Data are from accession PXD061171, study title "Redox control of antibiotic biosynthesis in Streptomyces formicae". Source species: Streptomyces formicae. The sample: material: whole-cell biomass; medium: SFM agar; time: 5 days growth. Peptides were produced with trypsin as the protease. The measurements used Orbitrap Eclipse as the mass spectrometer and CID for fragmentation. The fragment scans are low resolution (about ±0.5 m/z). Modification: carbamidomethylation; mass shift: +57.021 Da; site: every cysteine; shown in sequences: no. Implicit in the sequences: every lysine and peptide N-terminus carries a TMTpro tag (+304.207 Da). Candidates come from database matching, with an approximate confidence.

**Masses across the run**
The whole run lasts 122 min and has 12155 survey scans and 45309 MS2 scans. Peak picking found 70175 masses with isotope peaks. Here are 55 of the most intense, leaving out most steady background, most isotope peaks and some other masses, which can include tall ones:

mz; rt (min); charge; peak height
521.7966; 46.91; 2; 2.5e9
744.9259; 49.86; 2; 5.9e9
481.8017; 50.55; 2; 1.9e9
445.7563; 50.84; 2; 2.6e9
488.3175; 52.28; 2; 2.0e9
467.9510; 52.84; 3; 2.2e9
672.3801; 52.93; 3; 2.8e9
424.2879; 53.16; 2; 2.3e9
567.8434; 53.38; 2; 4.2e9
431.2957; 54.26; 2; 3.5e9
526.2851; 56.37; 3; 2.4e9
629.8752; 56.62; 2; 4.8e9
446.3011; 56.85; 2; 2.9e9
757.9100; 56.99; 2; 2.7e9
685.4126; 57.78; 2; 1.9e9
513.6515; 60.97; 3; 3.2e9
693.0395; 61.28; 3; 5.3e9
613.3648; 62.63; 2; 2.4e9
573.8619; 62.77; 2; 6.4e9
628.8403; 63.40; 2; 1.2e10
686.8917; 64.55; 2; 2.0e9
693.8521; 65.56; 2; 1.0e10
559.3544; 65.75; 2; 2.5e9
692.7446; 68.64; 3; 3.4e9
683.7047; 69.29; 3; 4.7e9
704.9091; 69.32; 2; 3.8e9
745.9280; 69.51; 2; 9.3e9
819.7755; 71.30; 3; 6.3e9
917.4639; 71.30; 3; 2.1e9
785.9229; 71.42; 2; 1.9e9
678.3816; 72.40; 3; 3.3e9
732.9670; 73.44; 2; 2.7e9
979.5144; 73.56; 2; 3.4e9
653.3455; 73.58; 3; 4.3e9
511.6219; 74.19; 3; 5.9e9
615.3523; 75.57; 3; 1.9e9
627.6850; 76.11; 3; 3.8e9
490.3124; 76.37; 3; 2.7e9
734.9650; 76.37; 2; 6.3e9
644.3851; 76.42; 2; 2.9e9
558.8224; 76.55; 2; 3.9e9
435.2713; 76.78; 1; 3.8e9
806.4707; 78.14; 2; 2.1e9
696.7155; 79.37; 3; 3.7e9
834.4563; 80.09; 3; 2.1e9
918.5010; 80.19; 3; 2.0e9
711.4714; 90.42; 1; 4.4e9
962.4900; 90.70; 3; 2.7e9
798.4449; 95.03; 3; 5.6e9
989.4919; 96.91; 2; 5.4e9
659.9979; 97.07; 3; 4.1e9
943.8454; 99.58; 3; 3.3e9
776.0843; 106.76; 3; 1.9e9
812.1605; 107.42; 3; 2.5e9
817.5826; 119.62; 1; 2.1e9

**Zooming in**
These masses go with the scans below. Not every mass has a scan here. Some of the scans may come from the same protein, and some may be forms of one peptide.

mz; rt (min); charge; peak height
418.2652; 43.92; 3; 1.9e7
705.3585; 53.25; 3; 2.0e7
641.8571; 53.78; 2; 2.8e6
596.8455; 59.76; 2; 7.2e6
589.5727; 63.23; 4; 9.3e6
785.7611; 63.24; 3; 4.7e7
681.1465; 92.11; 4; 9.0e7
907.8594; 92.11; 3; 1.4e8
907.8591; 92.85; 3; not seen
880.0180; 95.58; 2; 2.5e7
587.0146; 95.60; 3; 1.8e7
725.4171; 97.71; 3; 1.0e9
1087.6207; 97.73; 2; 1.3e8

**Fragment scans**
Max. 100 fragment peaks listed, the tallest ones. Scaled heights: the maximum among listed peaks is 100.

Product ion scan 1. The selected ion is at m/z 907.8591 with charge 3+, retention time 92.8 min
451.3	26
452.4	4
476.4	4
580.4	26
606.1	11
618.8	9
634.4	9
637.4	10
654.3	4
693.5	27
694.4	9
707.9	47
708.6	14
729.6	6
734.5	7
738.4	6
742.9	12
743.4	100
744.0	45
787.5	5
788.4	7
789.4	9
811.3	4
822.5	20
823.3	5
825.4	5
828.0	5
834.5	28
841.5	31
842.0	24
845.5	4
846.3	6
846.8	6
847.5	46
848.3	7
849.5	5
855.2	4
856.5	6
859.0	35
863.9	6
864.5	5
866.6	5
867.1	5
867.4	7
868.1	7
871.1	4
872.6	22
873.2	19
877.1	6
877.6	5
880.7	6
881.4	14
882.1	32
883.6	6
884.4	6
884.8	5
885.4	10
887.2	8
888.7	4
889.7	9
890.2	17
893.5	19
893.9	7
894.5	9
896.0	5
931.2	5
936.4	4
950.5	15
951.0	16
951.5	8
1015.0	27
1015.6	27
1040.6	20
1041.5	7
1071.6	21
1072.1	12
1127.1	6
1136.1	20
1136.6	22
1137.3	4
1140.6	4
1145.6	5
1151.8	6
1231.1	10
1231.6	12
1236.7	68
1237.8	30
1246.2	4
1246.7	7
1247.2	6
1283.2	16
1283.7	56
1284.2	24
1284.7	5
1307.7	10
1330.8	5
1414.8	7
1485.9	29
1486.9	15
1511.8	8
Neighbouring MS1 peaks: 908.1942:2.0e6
Best hit: DKVSTAGFAPVFAELEK
Probability correct: 99%
Runners-up: none in contention
Protein: Xylose isomerase-like TIM barrel domain-containing protein (KY5_6940, A0A291QK58)
Fragment ions:
743.4 → b9(2+)
1236.7 → y8
707.9 → b8(2+)
841.5 → b11(2+)
1237.8 → y8 13C
1485.9 → b9
693.5 → y3
1015.0 → b14(2+)
451.3 → y1
580.4 → y2
1136.6 → b16(2+)
1071.6 → b15(2+)
822.5 → y4
1040.6 → y6
893.5 → y5
951.0 → b13(2+)
1486.9 → b9 13C
606.1 → b6(2+)
1307.7 → y9
618.8 → y8(2+)
694.4 → y3 13C
634.4 → b7(2+)
1511.8 → y11
1414.8 → b8
1041.5 → y6 13C
1151.8 → y16(2+)
476.4 → b3(2+)
452.4 → y1 13C

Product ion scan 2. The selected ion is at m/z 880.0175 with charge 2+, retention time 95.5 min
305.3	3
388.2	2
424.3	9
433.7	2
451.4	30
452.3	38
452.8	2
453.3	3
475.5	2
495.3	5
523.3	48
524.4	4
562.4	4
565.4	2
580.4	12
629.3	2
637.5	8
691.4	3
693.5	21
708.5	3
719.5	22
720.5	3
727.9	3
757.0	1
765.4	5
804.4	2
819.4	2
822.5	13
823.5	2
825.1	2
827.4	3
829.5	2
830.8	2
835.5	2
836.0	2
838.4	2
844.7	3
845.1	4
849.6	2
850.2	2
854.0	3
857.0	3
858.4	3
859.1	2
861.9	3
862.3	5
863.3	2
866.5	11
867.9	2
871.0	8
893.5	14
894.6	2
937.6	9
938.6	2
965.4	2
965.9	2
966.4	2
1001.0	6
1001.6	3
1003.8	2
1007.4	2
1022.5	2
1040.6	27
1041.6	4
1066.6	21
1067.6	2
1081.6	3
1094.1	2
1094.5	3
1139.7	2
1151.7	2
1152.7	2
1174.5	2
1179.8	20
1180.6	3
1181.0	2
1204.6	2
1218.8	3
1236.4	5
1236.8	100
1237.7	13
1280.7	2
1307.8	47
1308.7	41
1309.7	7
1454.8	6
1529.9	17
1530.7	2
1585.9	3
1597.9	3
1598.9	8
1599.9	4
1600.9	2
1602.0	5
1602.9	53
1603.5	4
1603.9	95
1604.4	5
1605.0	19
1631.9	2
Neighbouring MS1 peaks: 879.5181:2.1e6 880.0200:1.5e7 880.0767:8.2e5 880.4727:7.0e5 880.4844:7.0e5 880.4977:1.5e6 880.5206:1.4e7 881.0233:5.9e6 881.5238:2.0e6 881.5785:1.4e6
Against scan 1, this peptide measures about 962.54 Da lighter. Recurring here: scan 1's y1, y2, y3, y4, y5, y6, y8 and y9. Moved by the same mass: scan 1's b8 to 452.3 (b1 here), b9 to 523.3 (b2 here).
Best hit: FAPVFAELEK
Probability correct: 99%
Runners-up: none in contention
Protein: Xylose isomerase-like TIM barrel domain-containing protein (KY5_6940, A0A291QK58)
Fragment ions:
1236.8 → y8
523.3 → b2
1307.8 → y9
452.3 → b1
451.4 → y1
1040.6 → y6
719.5 → b4
1066.6 → b7
693.5 → y3
1179.8 → b8
893.5 → y5
1237.7 → y8 13C
822.5 → y4
580.4 → y2
866.5 → b5
424.3 → a1
937.6 → b6
871.0 → precursor-H2O(2+)
495.3 → a2
524.4 → b2 13C
562.4 → y2-H2O
1041.6 → y6 13C
691.4 → a4
1180.6 → b8 13C
1218.8 → y8-H2O
720.5 → b4 13C
938.6 → b6 13C
1067.6 → b7 13C
823.5 → y4 13C
1280.7 → a9
1139.7 → y7
894.6 → y5 13C

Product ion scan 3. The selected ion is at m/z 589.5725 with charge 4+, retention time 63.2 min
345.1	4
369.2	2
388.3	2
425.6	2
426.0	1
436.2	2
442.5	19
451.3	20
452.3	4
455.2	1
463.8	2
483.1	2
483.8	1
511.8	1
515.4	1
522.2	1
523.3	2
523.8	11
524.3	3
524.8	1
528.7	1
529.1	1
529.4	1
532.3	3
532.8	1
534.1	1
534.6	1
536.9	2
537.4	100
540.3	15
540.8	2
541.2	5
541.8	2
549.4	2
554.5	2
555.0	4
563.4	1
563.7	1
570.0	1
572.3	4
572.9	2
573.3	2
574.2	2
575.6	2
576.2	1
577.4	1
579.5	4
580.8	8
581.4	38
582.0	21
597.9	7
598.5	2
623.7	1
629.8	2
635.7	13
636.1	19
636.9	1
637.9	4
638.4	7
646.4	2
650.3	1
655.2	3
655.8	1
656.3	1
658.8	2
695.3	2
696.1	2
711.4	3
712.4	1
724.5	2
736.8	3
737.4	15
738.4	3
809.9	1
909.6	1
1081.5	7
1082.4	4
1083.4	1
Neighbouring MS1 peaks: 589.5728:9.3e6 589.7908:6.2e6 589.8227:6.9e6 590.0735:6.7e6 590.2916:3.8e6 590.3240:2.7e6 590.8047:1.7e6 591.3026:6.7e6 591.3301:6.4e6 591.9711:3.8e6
Best hit: MSDVGDGDIDYKK
Probability correct: 99%
Runners-up: none in contention
Protein: Xylose isomerase-like TIM barrel domain-containing protein (KY5_6940, A0A291QK58)
Fragment ions:
581.4 → y4(2+)
451.3 → y1
442.5 → y2(2+)
737.4 → b4
540.3 → y9(3+)
523.8 → y3(2+)
1081.5 → b8
597.9 → b9(2+)
637.9 → y5(2+)
1082.4 → b8 13C
452.3 → y1 13C
532.3 → b8-H2O(2+)
655.2 → b10(2+)
738.4 → b4 13C
736.8 → b11(2+)
646.4 → b10-H2O(2+)
436.2 → b1

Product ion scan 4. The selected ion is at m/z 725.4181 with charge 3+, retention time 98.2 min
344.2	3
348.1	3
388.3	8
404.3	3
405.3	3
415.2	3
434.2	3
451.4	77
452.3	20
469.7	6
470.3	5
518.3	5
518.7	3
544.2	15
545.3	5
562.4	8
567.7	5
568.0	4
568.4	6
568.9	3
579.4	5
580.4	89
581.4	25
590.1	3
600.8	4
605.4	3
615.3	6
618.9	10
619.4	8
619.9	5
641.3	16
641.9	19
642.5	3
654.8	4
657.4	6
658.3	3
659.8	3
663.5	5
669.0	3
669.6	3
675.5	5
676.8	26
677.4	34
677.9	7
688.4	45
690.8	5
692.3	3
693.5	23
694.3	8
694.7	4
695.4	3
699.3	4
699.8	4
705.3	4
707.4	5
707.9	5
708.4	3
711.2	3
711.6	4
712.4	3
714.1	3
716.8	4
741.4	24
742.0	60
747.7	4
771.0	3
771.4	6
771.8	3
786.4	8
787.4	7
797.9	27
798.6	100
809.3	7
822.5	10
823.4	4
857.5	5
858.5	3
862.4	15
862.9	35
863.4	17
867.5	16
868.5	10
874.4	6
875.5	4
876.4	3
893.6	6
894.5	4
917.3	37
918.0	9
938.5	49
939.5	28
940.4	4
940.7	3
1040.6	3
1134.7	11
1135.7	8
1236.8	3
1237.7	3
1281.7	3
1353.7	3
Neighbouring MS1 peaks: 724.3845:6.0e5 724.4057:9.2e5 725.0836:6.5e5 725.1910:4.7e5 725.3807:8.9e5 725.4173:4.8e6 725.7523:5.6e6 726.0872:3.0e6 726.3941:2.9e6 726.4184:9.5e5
Compared with scan 2, the neutral mass is about 415.21 Da heavier. The peaks in common include that scan's y1, y2, y3, y4, y5, y6 and y8. Shifted by that mass: scan 2's b1 to 867.5 (b6 here), b2 to 938.5 (b7 here), b4 to 1134.7 (b9 here), b5 to 1281.7 (b10 here).
Best hit: VSTAGFAPVFAELEK
Probability correct: 99%
Runners-up: none in contention
Protein: Xylose isomerase-like TIM barrel domain-containing protein (KY5_6940, A0A291QK58)
Fragment ions:
580.4 → y2
451.4 → y1
938.5 → b7
862.9 → b14(2+)
939.5 → b7 13C
797.9 → b13(2+)
676.8 → b11(2+)
581.4 → y2 13C
741.4 → b12(2+)
693.5 → y3
452.3 → y1 13C
867.5 → b6
641.3 → b10(2+)
1134.7 → b9
868.5 → b6 13C
822.5 → y4
618.9 → y8(2+)
562.4 → y2-H2O
1135.7 → b9 13C
694.3 → y3 13C
893.6 → y5
675.5 → y3-H2O
518.3 → b8(2+)
663.5 → b4
823.4 → y4 13C
894.5 → y5 13C
1236.8 → y8
1237.7 → y8 13C
1281.7 → b10
404.3 → b1
1040.6 → y6

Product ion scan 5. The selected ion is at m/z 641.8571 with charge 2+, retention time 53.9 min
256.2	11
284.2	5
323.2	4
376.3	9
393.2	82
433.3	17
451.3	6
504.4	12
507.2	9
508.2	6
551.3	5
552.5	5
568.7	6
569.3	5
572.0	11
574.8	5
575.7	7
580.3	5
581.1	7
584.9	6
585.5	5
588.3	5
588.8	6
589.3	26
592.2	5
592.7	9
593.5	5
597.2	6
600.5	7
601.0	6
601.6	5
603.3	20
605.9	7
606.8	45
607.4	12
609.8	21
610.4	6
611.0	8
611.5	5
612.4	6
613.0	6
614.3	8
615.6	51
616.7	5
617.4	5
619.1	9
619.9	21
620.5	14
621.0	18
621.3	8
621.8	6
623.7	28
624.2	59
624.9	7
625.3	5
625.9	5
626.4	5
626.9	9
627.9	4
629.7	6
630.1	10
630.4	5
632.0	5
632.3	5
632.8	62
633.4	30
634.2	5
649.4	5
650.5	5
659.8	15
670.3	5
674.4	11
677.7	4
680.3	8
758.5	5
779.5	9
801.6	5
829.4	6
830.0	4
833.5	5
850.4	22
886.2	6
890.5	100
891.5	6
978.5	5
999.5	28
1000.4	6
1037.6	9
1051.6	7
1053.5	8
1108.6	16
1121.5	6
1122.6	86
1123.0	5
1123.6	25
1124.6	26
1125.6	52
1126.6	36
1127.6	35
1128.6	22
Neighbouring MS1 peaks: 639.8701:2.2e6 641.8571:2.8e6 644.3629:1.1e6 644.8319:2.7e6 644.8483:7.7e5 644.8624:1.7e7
Best hit: QAVATDFAR
Probability correct: 99%
Runners-up: none in contention
Protein: DUF4034 domain-containing protein (KY5_6452, A0A291QI36)
Fragment ions:
890.5 → b6
393.2 → y3
632.8 → precursor-H2O(2+)
850.4 → y8
603.3 → b3
433.3 → b1
1108.6 → b8
504.4 → b2
674.4 → b4
779.5 → y7
1037.6 → b7
376.3 → y3-NH3
680.3 → y6
891.5 → b6 13C
758.5 → b5-NH3
833.5 → y8-NH3

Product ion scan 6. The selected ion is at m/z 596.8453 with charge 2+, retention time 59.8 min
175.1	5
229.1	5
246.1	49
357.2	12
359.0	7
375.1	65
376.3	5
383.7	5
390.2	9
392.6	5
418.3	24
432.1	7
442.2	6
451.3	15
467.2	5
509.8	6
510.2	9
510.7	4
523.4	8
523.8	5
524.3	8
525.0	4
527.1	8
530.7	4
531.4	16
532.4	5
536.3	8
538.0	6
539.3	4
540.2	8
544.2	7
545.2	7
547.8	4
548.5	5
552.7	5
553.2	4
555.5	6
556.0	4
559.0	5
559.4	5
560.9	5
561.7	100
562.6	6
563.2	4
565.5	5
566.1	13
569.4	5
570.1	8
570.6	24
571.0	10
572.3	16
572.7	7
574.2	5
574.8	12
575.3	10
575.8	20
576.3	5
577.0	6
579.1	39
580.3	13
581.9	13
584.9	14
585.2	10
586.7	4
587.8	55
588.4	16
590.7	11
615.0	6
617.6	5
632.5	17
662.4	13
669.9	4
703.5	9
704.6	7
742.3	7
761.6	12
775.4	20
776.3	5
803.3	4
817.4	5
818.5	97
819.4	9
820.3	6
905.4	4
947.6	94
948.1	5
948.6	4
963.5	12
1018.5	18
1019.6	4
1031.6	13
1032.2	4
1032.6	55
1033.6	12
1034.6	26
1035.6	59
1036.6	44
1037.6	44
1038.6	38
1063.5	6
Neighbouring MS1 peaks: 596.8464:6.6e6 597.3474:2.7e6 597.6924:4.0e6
Best hit: LLTADEAR
Probability correct: 99%
Runners-up: none in contention
Protein: Putative secreted oxidoreductase (KY5_3001c, A0A291Q8J0)
Fragment ions:
818.5 → b5
947.6 → b6
375.1 → y3
587.8 → precursor-H2O(2+)
246.1 → y2
418.3 → b1
775.4 → y7
1018.5 → b7
632.5 → b3
531.4 → b2
662.4 → y6
357.2 → y3-H2O
819.4 → b5 13C
703.5 → b4
175.1 → y1
376.3 → y3 13C
776.3 → y7 13C
532.4 → b2 13C
1019.6 → b7 13C

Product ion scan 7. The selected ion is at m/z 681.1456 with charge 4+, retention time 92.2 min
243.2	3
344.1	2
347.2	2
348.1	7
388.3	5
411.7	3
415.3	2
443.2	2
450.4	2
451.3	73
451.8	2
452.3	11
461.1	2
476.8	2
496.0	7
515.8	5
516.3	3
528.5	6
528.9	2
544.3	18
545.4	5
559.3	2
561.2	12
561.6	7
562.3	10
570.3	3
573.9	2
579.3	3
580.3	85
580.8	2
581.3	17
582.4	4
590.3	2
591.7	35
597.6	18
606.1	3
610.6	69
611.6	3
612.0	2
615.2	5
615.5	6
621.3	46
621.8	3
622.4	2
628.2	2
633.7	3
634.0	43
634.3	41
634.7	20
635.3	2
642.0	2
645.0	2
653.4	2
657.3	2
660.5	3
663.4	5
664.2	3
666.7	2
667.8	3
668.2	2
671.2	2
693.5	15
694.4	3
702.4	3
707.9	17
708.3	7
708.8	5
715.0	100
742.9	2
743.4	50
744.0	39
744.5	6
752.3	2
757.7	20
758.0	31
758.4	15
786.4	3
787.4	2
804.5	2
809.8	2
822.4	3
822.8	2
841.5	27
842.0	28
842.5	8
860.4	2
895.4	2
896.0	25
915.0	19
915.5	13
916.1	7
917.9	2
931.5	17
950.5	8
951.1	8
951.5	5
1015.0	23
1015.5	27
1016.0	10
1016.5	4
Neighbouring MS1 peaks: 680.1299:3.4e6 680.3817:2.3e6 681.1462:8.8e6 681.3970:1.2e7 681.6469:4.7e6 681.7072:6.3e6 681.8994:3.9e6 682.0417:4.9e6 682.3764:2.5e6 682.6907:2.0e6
The same neutral mass as scan 1, at another charge. The peaks in common include scan 1's b8(2+), b9(2+), b11(2+), b13(2+), y1, y2, y3 and y4.
Best hit: DKVSTAGFAPVFAELEK
Probability correct: 99%
Runners-up: none in contention
Protein: Xylose isomerase-like TIM barrel domain-containing protein (KY5_6940, A0A291QK58)
Fragment ions:
580.3 → y2
451.3 → y1
743.4 → b9(2+)
634.3 → b7(2+)
841.5 → b11(2+)
1015.5 → b14(2+)
915.0 → b12(2+)
707.9 → b8(2+)
693.5 → y3
950.5 → b13(2+)
694.4 → y3 13C
822.4 → y4

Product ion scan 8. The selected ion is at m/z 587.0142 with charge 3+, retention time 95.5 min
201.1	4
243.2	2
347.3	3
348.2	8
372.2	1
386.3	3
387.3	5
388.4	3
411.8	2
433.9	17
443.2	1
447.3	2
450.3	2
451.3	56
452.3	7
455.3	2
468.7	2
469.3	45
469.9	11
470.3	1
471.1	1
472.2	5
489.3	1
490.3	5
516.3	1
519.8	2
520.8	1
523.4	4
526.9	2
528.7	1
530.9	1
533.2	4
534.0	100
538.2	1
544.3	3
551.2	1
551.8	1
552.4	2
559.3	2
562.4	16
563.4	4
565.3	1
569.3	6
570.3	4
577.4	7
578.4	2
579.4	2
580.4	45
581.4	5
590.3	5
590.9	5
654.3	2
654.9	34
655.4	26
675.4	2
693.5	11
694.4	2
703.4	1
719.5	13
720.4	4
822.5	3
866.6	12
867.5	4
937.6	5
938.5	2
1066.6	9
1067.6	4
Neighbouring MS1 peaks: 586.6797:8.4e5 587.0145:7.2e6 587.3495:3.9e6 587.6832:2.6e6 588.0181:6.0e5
The same neutral mass as scan 2, at another charge and at about the same time. Recurring here: that scan's b4, b5, b6, b7, y1, y2, y3 and y4.
Best hit: FAPVFAELEK
Probability correct: 99%
Runners-up: none in contention
Protein: Xylose isomerase-like TIM barrel domain-containing protein (KY5_6940, A0A291QK58)
Fragment ions:
534.0 → b7(2+)
451.3 → y1
580.4 → y2
469.3 → b6(2+)
433.9 → b5(2+)
562.4 → y2-H2O
719.5 → b4
866.6 → b5
693.5 → y3
1066.6 → b7
452.3 → b1
937.6 → b6
590.3 → b8(2+)
1067.6 → b7 13C
523.4 → b2
720.4 → b4 13C
867.5 → b5 13C
347.3 → y3(2+)
822.5 → y4
694.4 → y3 13C
675.4 → y3-H2O
938.5 → b6 13C

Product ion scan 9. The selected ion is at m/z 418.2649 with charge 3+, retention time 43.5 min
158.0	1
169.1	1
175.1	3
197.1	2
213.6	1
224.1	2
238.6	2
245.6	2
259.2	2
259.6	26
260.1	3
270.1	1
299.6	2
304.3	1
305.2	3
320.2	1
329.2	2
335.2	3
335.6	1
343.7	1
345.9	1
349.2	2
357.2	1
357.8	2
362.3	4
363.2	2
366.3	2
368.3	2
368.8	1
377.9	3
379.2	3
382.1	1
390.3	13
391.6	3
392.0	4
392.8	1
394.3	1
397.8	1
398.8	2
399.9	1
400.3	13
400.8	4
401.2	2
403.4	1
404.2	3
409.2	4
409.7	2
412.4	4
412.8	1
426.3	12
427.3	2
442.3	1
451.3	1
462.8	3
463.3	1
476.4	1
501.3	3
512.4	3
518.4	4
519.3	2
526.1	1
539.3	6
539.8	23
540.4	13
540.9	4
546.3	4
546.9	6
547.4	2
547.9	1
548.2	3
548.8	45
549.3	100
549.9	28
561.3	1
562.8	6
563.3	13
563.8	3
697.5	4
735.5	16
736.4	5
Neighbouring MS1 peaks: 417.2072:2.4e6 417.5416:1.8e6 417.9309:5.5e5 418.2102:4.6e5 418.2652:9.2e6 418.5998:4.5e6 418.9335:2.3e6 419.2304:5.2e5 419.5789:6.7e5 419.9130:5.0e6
Best hit: GRPVLPPGR
Probability correct: 99%
Runners-up: none in contention
Protein: Xylose isomerase-like TIM barrel domain-containing protein (KY5_6940, A0A291QK58)
Fragment ions:
259.6 → b2(2+)
539.8 → b8(2+)
735.5 → y7
426.3 → y4
539.3 → y5
736.4 → y7 13C
697.5 → b4-NH3
362.3 → b1
518.4 → b2
175.1 → y1
501.3 → b2-NH3
427.3 → y4 13C
368.3 → y7(2+)

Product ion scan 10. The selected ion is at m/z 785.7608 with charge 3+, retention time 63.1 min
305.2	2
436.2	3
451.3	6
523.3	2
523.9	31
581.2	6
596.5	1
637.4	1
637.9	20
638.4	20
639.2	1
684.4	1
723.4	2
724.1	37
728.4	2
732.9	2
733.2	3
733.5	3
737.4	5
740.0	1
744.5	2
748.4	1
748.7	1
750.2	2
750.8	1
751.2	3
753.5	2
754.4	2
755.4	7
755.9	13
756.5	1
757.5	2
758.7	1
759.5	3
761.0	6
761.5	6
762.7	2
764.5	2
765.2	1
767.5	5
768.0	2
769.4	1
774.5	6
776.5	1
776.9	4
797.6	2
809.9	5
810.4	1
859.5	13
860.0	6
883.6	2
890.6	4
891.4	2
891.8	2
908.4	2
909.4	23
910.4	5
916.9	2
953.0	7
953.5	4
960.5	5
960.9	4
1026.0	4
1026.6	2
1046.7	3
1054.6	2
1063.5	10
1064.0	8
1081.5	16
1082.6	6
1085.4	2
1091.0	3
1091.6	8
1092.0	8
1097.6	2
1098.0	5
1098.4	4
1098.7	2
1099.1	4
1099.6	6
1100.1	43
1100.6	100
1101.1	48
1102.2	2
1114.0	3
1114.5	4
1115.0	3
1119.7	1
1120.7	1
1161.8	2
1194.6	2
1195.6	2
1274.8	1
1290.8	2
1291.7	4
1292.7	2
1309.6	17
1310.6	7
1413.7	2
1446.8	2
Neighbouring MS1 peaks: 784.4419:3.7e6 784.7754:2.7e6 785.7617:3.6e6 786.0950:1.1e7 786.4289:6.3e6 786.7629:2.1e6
Same neutral mass as scan 3, at another charge and at about the same time. Recurring here: scan 3's b1, b4, b8, y1, y3(2+) and y5(2+).
Best hit: MSDVGDGDIDYKK
Probability correct: 99%
Runners-up: none in contention
Protein: Xylose isomerase-like TIM barrel domain-containing protein (KY5_6940, A0A291QK58)
Fragment ions:
724.1 → y7(2+)
523.9 → y3(2+)
909.4 → b6
638.4 → b3
637.9 → y5(2+)
1309.6 → b10
1081.5 → b8
859.5 → y10(2+)
1063.5 → b8-H2O
953.0 → b12(2+)
1310.6 → b10 13C
1082.6 → b8 13C
451.3 → y1
737.4 → b4
960.5 → y12(2+)
910.4 → b6 13C
809.9 → y9(2+)
1046.7 → y3
436.2 → b1
1446.8 → y7
523.3 → b2
1194.6 → b9
1195.6 → b9 13C

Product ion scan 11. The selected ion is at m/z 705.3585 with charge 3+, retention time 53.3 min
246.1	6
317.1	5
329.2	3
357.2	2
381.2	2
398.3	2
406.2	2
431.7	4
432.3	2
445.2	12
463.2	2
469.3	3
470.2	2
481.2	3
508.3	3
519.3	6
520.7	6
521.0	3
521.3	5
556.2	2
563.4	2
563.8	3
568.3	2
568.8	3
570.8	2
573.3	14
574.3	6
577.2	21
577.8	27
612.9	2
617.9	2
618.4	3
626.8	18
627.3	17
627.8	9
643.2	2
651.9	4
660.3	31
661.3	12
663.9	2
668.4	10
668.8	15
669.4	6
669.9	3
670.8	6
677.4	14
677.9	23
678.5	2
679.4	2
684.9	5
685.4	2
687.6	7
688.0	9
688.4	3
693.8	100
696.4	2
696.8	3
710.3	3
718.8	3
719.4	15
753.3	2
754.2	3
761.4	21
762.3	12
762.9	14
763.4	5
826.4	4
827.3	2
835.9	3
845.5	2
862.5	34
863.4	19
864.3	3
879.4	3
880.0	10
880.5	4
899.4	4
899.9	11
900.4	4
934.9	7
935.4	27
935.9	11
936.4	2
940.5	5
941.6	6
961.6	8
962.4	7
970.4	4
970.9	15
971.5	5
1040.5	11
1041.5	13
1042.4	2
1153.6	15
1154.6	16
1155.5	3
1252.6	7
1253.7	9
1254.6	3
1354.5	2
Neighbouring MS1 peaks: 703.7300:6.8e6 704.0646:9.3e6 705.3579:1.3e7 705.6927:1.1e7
Best hit: no reliable match

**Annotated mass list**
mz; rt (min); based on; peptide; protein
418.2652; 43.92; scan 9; GRPVLPPGR; Xylose isomerase-like TIM barrel domain-containing protein (A0A291QK58)
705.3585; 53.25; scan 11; unassigned; -
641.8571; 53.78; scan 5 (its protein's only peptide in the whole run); QAVATDFAR; DUF4034 domain-containing protein (A0A291QI36) (rests on one peptide)
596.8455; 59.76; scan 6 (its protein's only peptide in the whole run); LLTADEAR; Putative secreted oxidoreductase (A0A291Q8J0) (rests on one peptide)
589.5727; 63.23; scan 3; MSDVGDGDIDYKK; Xylose isomerase-like TIM barrel domain-containing protein (A0A291QK58)
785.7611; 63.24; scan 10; MSDVGDGDIDYKK; Xylose isomerase-like TIM barrel domain-containing protein (A0A291QK58)
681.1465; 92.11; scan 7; DKVSTAGFAPVFAELEK; Xylose isomerase-like TIM barrel domain-containing protein (A0A291QK58)
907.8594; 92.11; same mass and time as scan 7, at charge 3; DKVSTAGFAPVFAELEK; Xylose isomerase-like TIM barrel domain-containing protein (A0A291QK58)
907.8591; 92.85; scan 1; DKVSTAGFAPVFAELEK; Xylose isomerase-like TIM barrel domain-containing protein (A0A291QK58)
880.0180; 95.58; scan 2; FAPVFAELEK; Xylose isomerase-like TIM barrel domain-containing protein (A0A291QK58)
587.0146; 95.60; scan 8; FAPVFAELEK; Xylose isomerase-like TIM barrel domain-containing protein (A0A291QK58)
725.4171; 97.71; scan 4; VSTAGFAPVFAELEK; Xylose isomerase-like TIM barrel domain-containing protein (A0A291QK58)
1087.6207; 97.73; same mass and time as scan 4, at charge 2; VSTAGFAPVFAELEK; Xylose isomerase-like TIM barrel domain-containing protein (A0A291QK58)

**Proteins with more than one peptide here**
- Scans 1, 2, 3, 4, 7, 8, 9 and 10: 5 peptides of Xylose isomerase-like TIM barrel domain-containing protein (KY5_6940, A0A291QK58). These scans cover residues 57-65, 75-91 and 293-305 of its 354 residues.